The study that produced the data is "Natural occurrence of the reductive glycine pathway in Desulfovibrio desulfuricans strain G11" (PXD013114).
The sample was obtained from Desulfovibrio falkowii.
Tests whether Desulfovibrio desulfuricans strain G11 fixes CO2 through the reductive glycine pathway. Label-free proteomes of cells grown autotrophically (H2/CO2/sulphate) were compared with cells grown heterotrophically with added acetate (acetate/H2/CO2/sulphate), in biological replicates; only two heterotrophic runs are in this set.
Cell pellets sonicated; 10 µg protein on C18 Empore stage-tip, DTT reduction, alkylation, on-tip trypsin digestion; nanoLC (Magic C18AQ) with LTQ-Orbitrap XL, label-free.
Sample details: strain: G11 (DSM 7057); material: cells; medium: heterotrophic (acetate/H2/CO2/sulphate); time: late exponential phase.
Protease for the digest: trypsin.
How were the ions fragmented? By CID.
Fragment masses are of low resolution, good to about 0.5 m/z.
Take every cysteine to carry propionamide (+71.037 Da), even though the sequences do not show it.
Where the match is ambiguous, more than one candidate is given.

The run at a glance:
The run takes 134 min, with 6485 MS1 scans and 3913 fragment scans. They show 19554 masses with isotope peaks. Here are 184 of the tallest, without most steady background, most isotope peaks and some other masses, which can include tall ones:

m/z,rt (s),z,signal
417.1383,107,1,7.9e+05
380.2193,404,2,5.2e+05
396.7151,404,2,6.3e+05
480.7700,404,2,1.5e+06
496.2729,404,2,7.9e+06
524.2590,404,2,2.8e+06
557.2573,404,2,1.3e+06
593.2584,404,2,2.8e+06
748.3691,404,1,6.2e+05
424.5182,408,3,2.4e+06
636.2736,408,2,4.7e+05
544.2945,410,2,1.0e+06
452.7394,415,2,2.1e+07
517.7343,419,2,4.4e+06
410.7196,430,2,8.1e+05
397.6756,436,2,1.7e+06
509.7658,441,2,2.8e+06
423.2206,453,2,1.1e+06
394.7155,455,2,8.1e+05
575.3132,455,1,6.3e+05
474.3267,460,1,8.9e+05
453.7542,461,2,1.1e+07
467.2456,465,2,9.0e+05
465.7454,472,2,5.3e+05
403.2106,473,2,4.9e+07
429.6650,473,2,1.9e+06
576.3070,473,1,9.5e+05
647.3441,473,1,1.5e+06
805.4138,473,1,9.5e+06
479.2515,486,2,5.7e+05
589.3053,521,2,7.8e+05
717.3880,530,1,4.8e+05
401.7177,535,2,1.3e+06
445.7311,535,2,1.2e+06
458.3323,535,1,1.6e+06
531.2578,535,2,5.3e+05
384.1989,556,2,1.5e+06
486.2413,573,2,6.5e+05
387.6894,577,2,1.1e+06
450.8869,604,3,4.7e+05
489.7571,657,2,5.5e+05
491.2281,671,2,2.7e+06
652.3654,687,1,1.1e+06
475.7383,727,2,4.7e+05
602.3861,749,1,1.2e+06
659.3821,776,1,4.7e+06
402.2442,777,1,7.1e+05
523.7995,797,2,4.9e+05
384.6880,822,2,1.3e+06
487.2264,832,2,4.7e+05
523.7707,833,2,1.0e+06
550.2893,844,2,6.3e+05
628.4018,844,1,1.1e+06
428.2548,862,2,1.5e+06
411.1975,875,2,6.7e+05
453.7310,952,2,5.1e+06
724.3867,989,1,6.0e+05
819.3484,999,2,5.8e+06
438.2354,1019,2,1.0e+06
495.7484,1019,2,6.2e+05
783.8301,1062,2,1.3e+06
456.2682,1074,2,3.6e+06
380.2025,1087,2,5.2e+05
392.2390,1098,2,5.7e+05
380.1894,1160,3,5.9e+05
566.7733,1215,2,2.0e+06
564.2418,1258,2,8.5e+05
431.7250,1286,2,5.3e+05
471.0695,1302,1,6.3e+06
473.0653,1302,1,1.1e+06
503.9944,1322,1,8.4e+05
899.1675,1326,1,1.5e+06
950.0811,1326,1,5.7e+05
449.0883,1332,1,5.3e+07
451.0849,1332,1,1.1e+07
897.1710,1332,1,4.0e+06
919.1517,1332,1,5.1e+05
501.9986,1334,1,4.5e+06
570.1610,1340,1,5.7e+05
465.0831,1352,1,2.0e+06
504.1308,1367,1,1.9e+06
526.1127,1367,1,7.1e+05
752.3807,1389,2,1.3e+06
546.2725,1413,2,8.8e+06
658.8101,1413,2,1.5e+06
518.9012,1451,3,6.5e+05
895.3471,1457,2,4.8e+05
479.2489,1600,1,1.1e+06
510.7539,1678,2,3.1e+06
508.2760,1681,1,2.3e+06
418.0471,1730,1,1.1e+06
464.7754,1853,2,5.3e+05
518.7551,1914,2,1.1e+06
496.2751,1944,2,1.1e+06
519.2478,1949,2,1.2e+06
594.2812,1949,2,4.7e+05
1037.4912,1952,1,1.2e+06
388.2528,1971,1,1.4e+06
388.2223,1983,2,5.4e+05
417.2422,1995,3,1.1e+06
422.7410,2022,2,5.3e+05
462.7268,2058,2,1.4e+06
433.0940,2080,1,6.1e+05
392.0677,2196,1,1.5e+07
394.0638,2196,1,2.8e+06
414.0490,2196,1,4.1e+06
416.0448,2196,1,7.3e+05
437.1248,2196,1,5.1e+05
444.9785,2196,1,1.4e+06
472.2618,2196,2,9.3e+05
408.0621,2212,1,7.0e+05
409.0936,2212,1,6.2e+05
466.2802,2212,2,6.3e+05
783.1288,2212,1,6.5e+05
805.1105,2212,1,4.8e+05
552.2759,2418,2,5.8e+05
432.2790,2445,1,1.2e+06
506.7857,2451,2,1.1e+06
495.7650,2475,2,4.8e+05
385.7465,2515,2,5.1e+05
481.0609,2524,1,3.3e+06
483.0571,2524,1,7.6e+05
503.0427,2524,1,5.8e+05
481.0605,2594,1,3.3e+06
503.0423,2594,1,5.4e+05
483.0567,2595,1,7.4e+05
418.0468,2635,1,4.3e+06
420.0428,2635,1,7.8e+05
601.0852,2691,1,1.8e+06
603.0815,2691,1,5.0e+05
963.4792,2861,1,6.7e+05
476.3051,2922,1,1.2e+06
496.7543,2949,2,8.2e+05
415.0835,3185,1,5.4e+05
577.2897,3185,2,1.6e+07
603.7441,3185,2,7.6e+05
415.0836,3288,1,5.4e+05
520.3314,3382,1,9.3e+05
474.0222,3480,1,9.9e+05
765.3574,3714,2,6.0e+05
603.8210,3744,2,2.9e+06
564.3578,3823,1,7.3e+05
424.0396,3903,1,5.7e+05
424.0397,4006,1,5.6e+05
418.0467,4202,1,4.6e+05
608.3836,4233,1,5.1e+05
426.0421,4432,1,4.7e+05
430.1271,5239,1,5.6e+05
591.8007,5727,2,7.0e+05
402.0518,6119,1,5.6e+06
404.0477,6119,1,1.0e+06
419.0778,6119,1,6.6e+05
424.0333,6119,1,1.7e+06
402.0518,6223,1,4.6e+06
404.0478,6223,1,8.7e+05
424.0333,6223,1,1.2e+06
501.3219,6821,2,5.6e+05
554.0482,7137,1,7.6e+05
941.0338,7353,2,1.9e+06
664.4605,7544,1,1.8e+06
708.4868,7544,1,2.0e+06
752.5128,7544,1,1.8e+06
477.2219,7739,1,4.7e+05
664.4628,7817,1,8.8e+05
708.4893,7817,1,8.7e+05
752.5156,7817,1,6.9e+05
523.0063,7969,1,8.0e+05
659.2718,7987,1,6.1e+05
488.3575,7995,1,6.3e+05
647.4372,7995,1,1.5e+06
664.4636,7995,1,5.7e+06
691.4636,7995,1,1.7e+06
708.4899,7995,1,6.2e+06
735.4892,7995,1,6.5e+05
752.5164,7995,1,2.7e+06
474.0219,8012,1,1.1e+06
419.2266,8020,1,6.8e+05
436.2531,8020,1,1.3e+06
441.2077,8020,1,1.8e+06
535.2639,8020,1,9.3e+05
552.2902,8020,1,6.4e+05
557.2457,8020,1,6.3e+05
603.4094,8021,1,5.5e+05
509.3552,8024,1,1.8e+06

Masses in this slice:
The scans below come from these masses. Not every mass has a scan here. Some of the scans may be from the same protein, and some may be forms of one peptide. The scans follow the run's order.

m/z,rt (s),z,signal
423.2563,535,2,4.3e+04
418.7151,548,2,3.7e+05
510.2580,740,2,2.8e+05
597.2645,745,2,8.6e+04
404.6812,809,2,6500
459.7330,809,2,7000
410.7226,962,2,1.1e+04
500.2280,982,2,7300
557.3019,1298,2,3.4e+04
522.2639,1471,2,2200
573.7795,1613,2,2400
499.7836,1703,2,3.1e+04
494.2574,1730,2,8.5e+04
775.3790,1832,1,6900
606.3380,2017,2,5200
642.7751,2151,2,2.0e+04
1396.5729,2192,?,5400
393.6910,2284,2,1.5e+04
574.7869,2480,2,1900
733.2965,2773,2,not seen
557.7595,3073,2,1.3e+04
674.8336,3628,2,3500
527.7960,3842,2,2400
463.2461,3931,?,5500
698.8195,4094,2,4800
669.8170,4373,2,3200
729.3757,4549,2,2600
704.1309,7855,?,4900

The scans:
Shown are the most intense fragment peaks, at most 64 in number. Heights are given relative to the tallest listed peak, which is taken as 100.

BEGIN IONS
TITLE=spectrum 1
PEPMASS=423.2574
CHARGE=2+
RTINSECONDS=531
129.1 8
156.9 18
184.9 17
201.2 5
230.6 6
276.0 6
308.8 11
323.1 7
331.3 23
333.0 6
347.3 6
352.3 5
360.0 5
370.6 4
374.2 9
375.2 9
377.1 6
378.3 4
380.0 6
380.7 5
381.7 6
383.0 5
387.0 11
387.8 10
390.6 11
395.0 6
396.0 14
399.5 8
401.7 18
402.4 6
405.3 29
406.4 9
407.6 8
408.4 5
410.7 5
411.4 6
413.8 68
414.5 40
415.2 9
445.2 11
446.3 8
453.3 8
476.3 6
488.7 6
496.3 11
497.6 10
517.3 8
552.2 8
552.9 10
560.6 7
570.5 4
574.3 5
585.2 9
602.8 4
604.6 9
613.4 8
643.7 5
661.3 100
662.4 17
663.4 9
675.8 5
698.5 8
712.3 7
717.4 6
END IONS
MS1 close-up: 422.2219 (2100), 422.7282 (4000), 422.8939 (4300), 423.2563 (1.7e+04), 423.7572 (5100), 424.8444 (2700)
Fragment annotation:
ion	m/z
y1-H2O	129.1
a2	156.9
b2	184.9
y6^2+	331.3
y3	374.2
b4-H2O	383.0
precursor-H2O^2+	413.8
y4	445.2
y5	574.3
y6	661.3
y6 iso1	662.4
Peptide: ALSEAVKK 98%
Protein: GatB/YqeY domain-containing protein (Defa_13260, A0ABQ0E7U5)

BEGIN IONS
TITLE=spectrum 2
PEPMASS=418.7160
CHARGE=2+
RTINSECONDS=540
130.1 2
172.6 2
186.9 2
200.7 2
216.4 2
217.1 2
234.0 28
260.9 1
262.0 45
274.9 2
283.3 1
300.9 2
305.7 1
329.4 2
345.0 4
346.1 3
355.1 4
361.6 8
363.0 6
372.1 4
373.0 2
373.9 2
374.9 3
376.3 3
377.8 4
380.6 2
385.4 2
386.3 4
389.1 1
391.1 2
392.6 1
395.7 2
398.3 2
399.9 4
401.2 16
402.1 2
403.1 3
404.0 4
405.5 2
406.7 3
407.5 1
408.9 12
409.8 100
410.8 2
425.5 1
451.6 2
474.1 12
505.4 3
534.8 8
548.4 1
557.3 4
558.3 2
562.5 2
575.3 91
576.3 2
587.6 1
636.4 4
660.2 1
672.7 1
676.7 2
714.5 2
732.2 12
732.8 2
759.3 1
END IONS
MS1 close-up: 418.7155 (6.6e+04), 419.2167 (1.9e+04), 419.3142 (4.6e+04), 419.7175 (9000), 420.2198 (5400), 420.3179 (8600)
Fragment annotation:
ion	m/z
a2	234.0
b2	262.0
b3-H2O	345.0
y6^2+	361.6
b3	363.0
y3	403.1
precursor-H2O^2+	409.8
y4	474.1
y5-H2O	557.3
y5	575.3
y5 iso1	576.3
Peptide: NFTAQQK 75%; alternatively anything else 25%
Protein: ABC transporter substrate-binding protein (Defa_21510, A0ABQ0EA52), if the peptide is right

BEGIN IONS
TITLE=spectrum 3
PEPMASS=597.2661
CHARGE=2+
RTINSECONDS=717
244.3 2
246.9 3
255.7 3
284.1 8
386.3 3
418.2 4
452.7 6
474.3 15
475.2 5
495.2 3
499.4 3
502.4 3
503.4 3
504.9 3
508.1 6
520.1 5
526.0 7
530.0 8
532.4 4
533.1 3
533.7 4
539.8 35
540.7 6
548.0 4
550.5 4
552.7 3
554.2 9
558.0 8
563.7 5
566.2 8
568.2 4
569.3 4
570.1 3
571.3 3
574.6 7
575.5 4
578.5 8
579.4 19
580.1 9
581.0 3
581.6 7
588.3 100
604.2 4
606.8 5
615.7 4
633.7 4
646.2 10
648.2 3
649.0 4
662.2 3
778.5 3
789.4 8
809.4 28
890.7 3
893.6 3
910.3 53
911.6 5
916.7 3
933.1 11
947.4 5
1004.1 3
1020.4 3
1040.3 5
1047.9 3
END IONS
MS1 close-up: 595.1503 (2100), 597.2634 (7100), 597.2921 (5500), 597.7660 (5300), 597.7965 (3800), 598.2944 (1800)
Fragment annotation:
ion	m/z
y2	244.3
b3	284.1
y3	418.2
b5-H2O	530.0
y4	532.4
b5	548.0
precursor-H2O^2+	588.3
y5	646.2
b6	662.2
y6	809.4
y7	910.3
b8-NH3	933.1
Peptide: GPETYNNCPK 99%
Protein: cytochrome-c3 hydrogenase (Defa_13750, A0ABQ0E898)

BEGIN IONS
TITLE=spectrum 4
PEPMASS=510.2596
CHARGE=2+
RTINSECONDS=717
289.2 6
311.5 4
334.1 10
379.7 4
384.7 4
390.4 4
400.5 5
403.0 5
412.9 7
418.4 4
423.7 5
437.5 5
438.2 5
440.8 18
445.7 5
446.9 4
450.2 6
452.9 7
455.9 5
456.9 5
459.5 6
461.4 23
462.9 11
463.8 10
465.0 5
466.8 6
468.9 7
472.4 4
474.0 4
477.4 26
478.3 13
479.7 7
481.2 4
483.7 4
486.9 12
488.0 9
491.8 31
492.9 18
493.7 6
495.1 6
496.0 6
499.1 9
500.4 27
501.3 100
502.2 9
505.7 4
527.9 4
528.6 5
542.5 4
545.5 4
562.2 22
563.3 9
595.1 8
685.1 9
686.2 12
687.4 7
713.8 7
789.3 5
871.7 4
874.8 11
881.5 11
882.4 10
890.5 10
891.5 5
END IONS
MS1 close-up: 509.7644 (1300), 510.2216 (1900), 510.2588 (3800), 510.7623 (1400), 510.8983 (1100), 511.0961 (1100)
Fragment annotation:
ion	m/z
y2	289.2
y4	461.4
precursor-H2O^2+	501.3
y5	562.2
y5 iso1	563.3
Peptide: QSLETATNR 98%
Protein: ABC transporter substrate-binding protein (Defa_21510, A0ABQ0EA52)

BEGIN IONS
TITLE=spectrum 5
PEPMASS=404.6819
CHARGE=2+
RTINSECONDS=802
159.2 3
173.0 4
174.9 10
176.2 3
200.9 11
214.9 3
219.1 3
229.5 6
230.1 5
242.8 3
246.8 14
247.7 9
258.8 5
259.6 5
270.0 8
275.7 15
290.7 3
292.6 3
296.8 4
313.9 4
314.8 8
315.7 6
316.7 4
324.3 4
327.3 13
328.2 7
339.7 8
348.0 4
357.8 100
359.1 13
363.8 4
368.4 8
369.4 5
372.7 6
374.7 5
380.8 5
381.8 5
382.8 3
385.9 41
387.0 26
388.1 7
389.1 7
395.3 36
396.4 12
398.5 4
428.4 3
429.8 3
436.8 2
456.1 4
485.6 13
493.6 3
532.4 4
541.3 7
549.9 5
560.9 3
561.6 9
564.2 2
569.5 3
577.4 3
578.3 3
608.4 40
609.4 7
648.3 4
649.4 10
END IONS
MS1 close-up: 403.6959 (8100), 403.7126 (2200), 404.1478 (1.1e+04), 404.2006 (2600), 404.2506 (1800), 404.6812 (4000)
Fragment annotation:
ion	m/z
a2	173.0
y1	174.9
b2	200.9
y4^2+	246.8
precursor-H2O^2+	395.3
y5	608.4
y5 iso1	609.4
Peptide: AEDNFGR 55%; alternatively anything else 45%
Protein: Glutamine synthetase III (Defa_12390, A0ABQ0E7X2), if the peptide is right

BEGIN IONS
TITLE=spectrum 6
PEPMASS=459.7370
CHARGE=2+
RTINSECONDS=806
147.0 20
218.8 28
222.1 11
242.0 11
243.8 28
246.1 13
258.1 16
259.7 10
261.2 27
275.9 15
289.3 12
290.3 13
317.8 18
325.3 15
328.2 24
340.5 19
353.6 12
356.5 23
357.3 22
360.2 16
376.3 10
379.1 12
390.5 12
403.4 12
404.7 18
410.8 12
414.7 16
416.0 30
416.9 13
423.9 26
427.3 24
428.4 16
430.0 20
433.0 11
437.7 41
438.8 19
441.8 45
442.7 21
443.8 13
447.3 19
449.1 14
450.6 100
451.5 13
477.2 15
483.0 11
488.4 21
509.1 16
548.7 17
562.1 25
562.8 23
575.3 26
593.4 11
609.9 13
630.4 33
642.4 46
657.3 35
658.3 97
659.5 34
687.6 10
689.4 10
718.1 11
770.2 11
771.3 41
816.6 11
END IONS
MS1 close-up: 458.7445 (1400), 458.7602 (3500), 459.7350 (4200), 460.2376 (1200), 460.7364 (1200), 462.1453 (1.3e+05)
Fragment annotation:
ion	m/z
y3	289.3
y4	376.3
precursor-H2O^2+	450.6
b7	630.4
Peptide: DGALVSSGGR 85%; alternatively anything else 15%
Protein: Phosphoribosylamine--glycine ligase (purD, A0ABQ0EBW4)

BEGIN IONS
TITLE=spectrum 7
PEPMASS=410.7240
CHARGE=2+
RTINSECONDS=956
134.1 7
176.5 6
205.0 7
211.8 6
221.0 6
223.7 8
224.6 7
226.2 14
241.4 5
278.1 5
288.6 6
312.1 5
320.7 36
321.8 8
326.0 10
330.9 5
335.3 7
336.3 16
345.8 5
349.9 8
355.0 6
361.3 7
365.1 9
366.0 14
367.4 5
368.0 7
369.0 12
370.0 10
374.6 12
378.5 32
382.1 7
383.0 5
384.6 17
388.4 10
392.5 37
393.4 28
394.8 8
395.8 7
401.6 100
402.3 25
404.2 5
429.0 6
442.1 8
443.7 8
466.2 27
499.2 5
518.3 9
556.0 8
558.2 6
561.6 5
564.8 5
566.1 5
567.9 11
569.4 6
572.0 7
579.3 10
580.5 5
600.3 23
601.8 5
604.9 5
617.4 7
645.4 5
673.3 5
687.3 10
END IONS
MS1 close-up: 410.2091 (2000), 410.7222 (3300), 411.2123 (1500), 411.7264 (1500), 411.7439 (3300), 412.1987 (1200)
Fragment annotation:
ion	m/z
y1	134.1
y2	221.0
precursor-H2O^2+	401.6
b4	442.1
y5	466.2
y6	579.3
b6	600.3
b7	687.3
Peptide: KLLSGTSD 98%
Protein: Aminotransferase class I/II-fold pyridoxal phosphate-dependent enzyme (Defa_27910, A0ABQ0EBW8)

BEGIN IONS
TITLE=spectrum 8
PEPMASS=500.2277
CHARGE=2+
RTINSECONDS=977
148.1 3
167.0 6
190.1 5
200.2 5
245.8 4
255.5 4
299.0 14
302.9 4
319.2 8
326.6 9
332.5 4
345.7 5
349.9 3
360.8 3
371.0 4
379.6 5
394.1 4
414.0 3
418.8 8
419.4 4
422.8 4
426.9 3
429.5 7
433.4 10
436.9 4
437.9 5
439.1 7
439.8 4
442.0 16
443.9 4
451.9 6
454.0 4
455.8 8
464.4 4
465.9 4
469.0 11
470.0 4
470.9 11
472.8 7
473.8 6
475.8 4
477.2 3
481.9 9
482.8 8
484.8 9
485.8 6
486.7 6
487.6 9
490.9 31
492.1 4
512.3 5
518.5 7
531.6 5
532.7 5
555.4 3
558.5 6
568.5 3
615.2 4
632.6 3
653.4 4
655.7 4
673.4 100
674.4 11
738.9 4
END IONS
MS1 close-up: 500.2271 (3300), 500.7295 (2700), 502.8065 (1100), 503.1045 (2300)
Fragment annotation:
ion	m/z
a2	299.0
y3	319.2
b3	442.0
y5	487.6
precursor-H2O^2+	490.9
y7	673.4
y7 iso1	674.4
Peptide: YYDAPAGSR 90%
Protein: Threonine synthase (thrC, A0ABQ0EBD3)

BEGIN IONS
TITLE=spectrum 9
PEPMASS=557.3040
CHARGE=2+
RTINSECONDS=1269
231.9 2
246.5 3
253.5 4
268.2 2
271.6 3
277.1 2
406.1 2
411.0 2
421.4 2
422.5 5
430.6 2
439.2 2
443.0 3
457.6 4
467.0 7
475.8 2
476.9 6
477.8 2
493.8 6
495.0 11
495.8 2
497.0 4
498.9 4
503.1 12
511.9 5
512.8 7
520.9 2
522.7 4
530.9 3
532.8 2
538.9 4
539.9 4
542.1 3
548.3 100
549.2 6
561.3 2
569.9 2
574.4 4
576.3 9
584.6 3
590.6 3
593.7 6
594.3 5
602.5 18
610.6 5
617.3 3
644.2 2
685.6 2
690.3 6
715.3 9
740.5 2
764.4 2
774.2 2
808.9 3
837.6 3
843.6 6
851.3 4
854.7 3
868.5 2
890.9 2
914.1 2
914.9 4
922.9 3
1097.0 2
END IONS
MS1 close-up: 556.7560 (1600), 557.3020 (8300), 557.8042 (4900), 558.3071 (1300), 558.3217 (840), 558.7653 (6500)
Fragment annotation:
ion	m/z
y4	503.1
precursor-H2O^2+	548.3
b6-NH3	594.3
y5	602.5
y6	715.3
b7	740.5
y7	843.6
b8	868.5
Peptide: QAAQIVEQAR 99%
Protein: ATP synthase subunit b (atpF, A0ABQ0ECP7)

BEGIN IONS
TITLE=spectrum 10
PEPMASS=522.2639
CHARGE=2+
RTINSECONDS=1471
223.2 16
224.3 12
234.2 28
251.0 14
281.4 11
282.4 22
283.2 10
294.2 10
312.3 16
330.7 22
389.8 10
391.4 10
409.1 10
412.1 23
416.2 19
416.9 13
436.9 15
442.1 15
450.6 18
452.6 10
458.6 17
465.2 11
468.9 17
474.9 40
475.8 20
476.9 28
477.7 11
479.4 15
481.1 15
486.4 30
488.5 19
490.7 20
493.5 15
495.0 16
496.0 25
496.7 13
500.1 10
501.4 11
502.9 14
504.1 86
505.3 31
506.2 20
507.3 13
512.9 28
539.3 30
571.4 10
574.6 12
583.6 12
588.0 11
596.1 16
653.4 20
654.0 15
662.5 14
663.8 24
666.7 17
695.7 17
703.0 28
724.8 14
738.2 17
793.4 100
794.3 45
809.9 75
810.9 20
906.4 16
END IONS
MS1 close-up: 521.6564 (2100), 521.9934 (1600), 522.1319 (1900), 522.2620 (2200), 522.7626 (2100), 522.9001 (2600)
Fragment annotation:
ion	m/z
a2	223.2
y2	234.2
b2	251.0
y6	662.5
y7	793.4
y7 iso1	794.3
y8	906.4
Peptide: HIMVVDDSK 98%
Protein: Response regulator (Defa_09550, A0ABQ0E732)

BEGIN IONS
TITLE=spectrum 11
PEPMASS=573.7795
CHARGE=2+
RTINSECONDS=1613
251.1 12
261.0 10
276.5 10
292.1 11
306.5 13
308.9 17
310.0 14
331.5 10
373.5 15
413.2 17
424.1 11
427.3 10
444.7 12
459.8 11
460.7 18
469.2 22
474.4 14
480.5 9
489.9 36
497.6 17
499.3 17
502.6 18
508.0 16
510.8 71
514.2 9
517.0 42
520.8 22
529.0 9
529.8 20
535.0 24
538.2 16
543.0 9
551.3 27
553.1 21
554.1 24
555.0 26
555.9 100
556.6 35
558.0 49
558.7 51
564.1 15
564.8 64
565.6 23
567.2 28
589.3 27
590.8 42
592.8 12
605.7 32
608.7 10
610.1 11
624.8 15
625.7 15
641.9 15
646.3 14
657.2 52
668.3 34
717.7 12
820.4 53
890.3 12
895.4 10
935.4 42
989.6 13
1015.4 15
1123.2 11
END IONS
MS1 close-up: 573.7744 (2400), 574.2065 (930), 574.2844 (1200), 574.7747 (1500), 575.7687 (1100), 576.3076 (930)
Fragment annotation:
ion	m/z
b4	489.9
y9^2+	517.0
y5	558.0
precursor-H2O^2+	564.8
b5	589.3
y6	657.2
y7	820.4
y8	935.4
y9-NH3	1015.4
Peptide: NPDYVNPATR 99%
Protein: ABC transporter substrate-binding protein (Defa_21510, A0ABQ0EA52)

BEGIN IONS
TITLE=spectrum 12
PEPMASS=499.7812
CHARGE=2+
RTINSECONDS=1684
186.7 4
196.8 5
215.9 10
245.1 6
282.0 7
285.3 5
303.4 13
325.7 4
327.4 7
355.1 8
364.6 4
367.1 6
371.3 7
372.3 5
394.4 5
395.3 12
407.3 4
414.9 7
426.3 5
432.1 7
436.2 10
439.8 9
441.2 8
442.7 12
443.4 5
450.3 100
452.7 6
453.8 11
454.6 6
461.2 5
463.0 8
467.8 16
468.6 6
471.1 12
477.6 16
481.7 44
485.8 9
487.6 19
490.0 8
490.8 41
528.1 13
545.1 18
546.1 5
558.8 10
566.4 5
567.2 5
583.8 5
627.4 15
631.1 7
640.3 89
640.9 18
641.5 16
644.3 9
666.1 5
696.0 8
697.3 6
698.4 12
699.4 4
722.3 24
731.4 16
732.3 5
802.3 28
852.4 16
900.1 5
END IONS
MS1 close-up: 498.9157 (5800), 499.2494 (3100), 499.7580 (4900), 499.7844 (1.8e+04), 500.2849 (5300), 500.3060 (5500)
Fragment annotation:
ion	m/z
b4	355.1
y3	432.1
b5-H2O	436.2
y8^2+	450.3
precursor-H2O^2+	490.8
y4-NH3	528.1
y4	545.1
y4 iso1	546.1
y5	644.3
y6	731.4
y6 iso1	732.3
y7	802.3
Peptide: VPASVIEQR 99%
Protein: Trigger factor (tig, A0ABQ0E9B9)

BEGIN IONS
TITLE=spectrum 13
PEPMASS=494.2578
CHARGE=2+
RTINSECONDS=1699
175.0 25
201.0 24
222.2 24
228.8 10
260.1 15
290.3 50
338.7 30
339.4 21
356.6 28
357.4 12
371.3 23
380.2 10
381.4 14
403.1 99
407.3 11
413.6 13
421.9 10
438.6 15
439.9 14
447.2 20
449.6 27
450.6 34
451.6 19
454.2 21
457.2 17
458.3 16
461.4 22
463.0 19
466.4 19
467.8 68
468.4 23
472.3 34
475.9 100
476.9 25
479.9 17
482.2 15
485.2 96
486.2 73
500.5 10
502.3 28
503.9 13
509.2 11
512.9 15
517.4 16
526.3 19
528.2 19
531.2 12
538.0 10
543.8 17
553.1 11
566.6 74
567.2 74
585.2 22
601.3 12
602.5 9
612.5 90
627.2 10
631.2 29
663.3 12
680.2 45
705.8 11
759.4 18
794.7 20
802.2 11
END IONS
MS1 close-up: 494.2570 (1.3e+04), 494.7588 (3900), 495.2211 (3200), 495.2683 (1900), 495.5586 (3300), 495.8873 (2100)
Fragment annotation:
ion	m/z
y1	175.0
a2	201.0
y2	290.3
y3	403.1
precursor-H2O^2+	485.2
y4	502.3
b5-H2O	567.2
b5	585.2
y5	631.2
b6-H2O	680.2
y6	759.4
Peptide: EVQEVLDR 99%
Protein: Trigger factor (tig, A0ABQ0E9B9)

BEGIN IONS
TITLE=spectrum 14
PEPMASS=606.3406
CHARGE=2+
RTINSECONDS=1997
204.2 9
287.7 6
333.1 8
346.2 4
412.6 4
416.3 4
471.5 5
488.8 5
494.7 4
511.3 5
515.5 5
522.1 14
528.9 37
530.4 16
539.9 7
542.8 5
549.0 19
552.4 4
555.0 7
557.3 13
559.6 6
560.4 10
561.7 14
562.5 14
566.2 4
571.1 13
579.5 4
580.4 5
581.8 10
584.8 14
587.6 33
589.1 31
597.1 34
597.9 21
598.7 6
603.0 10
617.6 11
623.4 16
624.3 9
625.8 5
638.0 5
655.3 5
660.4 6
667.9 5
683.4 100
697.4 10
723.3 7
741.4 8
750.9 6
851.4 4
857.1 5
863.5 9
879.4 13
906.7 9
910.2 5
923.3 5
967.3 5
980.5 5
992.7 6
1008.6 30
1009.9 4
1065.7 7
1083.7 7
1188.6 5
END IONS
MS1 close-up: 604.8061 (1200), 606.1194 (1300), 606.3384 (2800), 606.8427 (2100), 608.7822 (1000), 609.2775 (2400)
Fragment annotation:
ion	m/z
y2	204.2
y3	333.1
y5-H2O	511.3
y5	528.9
y10^2+	549.0
b5-H2O	566.2
precursor-H2O^2+	597.1
b6	683.4
y7	741.4
b8	879.4
b9	1008.6
b10	1065.7
Peptide: DRAQLVPVEGK 99%
Protein: Trigger factor (tig, A0ABQ0E9B9)

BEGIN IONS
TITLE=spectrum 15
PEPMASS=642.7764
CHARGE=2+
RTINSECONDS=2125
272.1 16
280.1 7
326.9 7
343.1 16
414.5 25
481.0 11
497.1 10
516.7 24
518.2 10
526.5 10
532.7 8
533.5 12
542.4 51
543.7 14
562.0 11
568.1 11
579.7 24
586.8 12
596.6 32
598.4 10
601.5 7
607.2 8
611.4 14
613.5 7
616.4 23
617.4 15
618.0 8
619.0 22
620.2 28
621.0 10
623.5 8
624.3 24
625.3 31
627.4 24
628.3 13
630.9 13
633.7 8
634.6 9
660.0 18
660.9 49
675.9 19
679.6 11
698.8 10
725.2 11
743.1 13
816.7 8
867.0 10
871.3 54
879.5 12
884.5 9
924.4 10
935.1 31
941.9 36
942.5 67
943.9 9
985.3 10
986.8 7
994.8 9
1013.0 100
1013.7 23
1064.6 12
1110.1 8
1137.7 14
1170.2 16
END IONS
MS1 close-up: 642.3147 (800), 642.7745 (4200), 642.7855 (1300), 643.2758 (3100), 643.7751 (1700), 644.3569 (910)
Fragment annotation:
ion	m/z
y2	272.1
y3	343.1
y10^2+	532.7
y6	542.4
b5-H2O	562.0
precursor-H2O^2+	633.7
b6-H2O	725.2
b6	743.1
b8	871.3
b9-H2O	924.4
y9	935.1
b9	942.5
y10	1064.6
Peptide: GYEDDYGAAAPR 99%
Protein: Single-stranded DNA-binding protein (Defa_22290, A0ABQ0EAQ7)

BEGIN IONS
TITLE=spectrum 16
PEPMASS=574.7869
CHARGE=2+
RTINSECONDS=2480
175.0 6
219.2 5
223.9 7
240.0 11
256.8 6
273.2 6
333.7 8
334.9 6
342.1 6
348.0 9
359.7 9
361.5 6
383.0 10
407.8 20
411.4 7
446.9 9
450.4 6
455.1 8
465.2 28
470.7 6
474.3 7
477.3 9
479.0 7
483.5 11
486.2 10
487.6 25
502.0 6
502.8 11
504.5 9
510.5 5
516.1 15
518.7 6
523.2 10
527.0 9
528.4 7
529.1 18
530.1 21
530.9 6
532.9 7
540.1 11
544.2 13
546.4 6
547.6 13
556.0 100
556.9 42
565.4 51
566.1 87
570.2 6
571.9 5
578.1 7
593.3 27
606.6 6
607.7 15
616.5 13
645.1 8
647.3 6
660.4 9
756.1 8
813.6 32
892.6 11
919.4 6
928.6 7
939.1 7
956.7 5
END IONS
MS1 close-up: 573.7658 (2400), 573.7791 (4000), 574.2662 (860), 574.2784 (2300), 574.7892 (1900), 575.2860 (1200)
Fragment annotation:
ion	m/z
y7^2+	446.9
y4	487.6
precursor-H2O^2+	566.1
y5	616.5
y7	892.6
b8-H2O	956.7
Peptide: QQFEEQLAR 98%
Protein: SurA N-terminal domain-containing protein (Defa_16230, A0ABQ0E999)

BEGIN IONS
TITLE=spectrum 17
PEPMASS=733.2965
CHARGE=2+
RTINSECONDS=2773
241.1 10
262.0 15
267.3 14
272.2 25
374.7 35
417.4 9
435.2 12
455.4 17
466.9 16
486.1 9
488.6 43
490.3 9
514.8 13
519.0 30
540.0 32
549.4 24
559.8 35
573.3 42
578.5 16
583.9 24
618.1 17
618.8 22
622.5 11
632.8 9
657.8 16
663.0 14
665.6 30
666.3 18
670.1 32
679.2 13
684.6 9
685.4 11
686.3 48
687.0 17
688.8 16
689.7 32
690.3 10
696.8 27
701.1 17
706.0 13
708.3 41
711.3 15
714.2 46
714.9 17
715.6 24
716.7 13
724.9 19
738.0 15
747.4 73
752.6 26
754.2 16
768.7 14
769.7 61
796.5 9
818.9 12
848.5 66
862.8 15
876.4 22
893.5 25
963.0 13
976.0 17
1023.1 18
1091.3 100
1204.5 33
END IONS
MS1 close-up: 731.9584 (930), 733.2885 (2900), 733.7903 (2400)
Fragment annotation:
ion	m/z
b2	262.0
y8^2+	488.6
b4	490.3
y5	573.3
b5	618.1
y6	747.4
y7	848.5
b7-NH3	876.4
b7	893.5
y9	1091.3
y10	1204.5
Peptide: FNLDQTCGGCEH 99%
Protein: NifB/NifX family molybdenum-iron cluster-binding protein (Defa_03320, A0ABQ0E545)

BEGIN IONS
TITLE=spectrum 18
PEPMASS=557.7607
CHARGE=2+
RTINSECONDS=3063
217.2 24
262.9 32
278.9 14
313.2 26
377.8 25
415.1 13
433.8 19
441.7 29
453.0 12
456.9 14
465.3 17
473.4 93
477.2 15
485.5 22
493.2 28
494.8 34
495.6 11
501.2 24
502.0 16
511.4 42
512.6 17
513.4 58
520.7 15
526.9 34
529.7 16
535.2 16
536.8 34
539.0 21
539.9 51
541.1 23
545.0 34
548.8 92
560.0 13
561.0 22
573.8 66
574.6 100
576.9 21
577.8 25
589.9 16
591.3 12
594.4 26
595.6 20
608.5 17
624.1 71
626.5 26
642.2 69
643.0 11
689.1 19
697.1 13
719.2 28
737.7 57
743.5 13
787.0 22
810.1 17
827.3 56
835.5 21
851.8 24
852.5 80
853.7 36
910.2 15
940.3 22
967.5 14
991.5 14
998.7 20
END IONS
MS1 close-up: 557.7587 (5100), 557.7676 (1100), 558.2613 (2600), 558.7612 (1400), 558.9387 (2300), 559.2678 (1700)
Fragment annotation:
ion	m/z
b2	262.9
y4	473.4
precursor-H2O^2+	548.8
y5	574.6
b5	642.2
b5 iso1	643.0
y6	737.7
b7	827.3
y7-NH3	835.5
y7	852.5
b8	940.3
y8	967.5
Peptide: FDDYTGQLR 99%
Protein: SurA N-terminal domain-containing protein (Defa_16230, A0ABQ0E999)

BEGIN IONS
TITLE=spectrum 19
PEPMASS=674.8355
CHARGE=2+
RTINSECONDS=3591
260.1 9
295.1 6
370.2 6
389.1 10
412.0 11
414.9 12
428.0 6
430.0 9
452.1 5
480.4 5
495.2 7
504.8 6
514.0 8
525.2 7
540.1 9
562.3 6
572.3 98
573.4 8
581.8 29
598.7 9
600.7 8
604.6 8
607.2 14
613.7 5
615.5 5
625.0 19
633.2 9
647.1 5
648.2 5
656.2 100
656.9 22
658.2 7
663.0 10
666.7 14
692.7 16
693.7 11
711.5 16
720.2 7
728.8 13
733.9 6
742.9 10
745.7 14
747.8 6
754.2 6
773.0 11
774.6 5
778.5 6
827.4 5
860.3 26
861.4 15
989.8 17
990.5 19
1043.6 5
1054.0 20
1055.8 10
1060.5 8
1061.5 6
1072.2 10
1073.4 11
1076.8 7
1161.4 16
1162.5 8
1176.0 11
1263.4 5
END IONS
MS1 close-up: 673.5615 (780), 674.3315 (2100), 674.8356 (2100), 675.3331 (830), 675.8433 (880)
Fragment annotation:
ion	m/z
a3	260.1
y3	389.1
y9^2+	495.2
y11-H2O^2+	572.3
y12^2+	625.0
b8	773.0
y8	860.3
y8 iso1	861.4
y10	1060.5
y10 iso1	1061.5
y11	1161.4
y11 iso1	1162.5
Peptide: VSTAEDGLDAIEK with an M+1 precursor 99%
Protein: Response regulator (Defa_09550, A0ABQ0E732)

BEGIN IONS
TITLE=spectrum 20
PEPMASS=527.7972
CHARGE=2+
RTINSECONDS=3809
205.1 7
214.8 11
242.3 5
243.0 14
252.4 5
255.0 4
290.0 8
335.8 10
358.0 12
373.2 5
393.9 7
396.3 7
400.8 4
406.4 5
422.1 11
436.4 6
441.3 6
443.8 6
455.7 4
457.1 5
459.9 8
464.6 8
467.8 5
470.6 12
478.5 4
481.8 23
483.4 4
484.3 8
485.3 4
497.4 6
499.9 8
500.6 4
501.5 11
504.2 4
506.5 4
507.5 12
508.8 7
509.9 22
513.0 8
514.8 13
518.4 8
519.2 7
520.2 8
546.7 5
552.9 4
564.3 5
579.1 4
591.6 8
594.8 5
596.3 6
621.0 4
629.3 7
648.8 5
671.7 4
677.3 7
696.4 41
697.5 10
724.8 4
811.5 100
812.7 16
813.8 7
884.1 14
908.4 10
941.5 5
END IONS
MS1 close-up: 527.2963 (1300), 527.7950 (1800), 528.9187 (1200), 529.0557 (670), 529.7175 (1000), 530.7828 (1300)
Fragment annotation:
ion	m/z
b2	243.0
b3	358.0
y3	373.2
y8^2+ or y4	470.6
y6	696.4
y6 iso1	697.5
y7	811.5
y7 iso1	812.7
Peptide: LEDPEPLLK with an M+1 precursor 95%
Protein: Hydrogenase iron-sulfur subunit (Defa_00850, A0ABQ0E4M4)

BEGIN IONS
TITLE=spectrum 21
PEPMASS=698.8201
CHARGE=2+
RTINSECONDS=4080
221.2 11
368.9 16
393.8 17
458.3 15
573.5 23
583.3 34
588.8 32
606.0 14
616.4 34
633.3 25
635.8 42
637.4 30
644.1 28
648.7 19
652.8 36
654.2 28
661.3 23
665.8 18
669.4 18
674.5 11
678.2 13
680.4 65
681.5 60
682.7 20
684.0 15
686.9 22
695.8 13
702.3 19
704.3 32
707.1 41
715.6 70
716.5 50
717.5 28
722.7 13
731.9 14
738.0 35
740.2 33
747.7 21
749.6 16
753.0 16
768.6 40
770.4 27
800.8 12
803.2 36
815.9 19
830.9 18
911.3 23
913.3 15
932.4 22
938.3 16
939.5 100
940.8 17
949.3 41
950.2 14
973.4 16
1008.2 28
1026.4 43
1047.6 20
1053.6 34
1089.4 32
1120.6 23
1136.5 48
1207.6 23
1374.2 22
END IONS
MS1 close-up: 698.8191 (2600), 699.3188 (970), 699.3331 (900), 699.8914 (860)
Fragment annotation:
ion	m/z
y4	458.3
y11^2+	633.3
y6-NH3	669.4
b8	939.5
y9	973.4
b9	1026.4
y10	1136.5
Peptide: MEYSAEDISPVR 90%
Protein: Trigger factor (tig, A0ABQ0E9B9)

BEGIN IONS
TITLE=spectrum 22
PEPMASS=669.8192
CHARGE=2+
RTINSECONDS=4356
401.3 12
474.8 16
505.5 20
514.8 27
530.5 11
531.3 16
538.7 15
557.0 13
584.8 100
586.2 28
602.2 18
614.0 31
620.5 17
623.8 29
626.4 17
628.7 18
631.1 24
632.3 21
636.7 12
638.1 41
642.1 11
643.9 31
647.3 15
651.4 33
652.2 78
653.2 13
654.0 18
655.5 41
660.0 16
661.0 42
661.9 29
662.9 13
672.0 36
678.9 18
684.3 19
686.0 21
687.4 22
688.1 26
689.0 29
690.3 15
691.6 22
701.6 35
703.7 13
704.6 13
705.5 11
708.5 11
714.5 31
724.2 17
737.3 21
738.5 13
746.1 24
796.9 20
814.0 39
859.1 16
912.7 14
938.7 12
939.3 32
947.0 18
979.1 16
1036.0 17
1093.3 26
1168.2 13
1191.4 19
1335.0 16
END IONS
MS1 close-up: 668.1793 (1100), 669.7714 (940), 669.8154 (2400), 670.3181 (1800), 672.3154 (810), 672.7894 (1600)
Fragment annotation:
ion	m/z
y5	531.3
y10^2+	584.8
y6	602.2
precursor-H2O^2+	661.0
b6	737.3
y8	939.3
b10	1093.3
Peptide: GINDCYADLGVK 95%
Protein: cytochrome-c3 hydrogenase (Defa_13750, A0ABQ0E898)

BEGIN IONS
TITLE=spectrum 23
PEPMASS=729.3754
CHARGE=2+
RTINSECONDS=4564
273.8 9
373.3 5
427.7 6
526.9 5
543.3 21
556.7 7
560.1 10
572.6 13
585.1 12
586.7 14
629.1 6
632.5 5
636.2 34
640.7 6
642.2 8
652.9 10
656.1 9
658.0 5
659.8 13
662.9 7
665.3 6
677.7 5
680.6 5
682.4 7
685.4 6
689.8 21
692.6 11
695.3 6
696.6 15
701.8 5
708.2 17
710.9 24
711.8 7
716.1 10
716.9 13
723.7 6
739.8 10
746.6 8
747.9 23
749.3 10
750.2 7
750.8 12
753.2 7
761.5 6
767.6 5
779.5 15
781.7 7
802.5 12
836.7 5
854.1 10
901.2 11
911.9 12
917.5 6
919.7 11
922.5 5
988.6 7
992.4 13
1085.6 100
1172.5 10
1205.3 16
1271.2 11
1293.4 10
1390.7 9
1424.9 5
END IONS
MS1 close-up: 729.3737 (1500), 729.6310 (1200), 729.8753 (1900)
Fragment annotation:
ion	m/z
b4	373.3
y10^2+	543.3
y12^2+	636.2
y7	802.5
y8	917.5
y9	988.6
y10	1085.6
y11	1172.5
Peptide: VSVSPADIDNEIAK 99%
Protein: SurA N-terminal domain-containing protein (Defa_16230, A0ABQ0E999)

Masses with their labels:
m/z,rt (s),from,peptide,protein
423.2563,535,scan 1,ALSEAVKK,GatB/YqeY domain-containing protein (A0ABQ0E7U5)
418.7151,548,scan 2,NFTAQQK (uncertain),"ABC transporter substrate-binding protein (A0ABQ0EA52), if the peptide is right"
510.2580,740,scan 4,QSLETATNR,ABC transporter substrate-binding protein (A0ABQ0EA52)
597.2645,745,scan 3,GPETYNNCPK,cytochrome-c3 hydrogenase (A0ABQ0E898)
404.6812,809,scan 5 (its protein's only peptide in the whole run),AEDNFGR (uncertain),"Glutamine synthetase III (A0ABQ0E7X2), if the peptide is right (rests on one peptide)"
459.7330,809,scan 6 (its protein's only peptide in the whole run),DGALVSSGGR,purD (rests on one peptide)
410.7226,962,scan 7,KLLSGTSD,Aminotransferase class I/II-fold pyridoxal phosphate-dependent enzyme (A0ABQ0EBW8)
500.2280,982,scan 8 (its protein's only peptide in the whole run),YYDAPAGSR,thrC (rests on one peptide)
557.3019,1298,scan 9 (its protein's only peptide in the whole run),QAAQIVEQAR,atpF (rests on one peptide)
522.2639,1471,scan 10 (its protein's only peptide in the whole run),HIMVVDDSK,Response regulator (A0ABQ0E732) (rests on one peptide)
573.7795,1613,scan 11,NPDYVNPATR,ABC transporter substrate-binding protein (A0ABQ0EA52)
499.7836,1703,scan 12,VPASVIEQR,tig
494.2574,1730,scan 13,EVQEVLDR,tig
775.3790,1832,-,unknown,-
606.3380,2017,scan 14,DRAQLVPVEGK,tig
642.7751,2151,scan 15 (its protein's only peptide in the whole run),GYEDDYGAAAPR,Single-stranded DNA-binding protein (A0ABQ0EAQ7) (rests on one peptide)
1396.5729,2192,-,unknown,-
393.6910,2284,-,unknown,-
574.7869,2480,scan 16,QQFEEQLAR,SurA N-terminal domain-containing protein (A0ABQ0E999)
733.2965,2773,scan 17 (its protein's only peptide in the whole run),FNLDQTCGGCEH,NifB/NifX family molybdenum-iron cluster-binding protein (A0ABQ0E545) (rests on one peptide)
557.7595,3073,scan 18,FDDYTGQLR,SurA N-terminal domain-containing protein (A0ABQ0E999)
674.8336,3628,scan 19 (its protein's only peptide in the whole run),VSTAEDGLDAIEK with an M+1 precursor,Response regulator (A0ABQ0E732) (rests on one peptide)
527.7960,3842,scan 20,LEDPEPLLK with an M+1 precursor,Hydrogenase iron-sulfur subunit (A0ABQ0E4M4)
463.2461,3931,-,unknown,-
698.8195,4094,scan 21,MEYSAEDISPVR,tig
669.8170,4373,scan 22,GINDCYADLGVK,cytochrome-c3 hydrogenase (A0ABQ0E898)
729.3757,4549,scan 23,VSVSPADIDNEIAK,SurA N-terminal domain-containing protein (A0ABQ0E999)
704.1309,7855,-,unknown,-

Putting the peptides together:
- Scans 3 and 22: 2 peptides of cytochrome-c3 hydrogenase (Defa_13750, A0ABQ0E898). These scans cover residues 181-192 and 272-281 of its 315 residues.
- Scans 4 and 11: 2 peptides of ABC transporter substrate-binding protein (Defa_21510, A0ABQ0EA52). These scans cover residues 36-44 and 51-60 of its 214 residues. Scan 2 may belong here too.
- Scans 10 and 19: 2 peptides of Response regulator (Defa_09550, A0ABQ0E732). These scans cover residues 4-12 and 29-41 of its 122 residues.
- Scans 12, 13, 14 and 21: 4 peptides of Trigger factor (tig, A0ABQ0E9B9). These scans cover residues 1-12, 49-57, 137-144 and 148-158 of its 452 residues.
- Scans 16, 18 and 23: 3 peptides of SurA N-terminal domain-containing protein (Defa_16230, A0ABQ0E999). These scans cover residues 85-98, 108-116 and 288-296 of its 305 residues.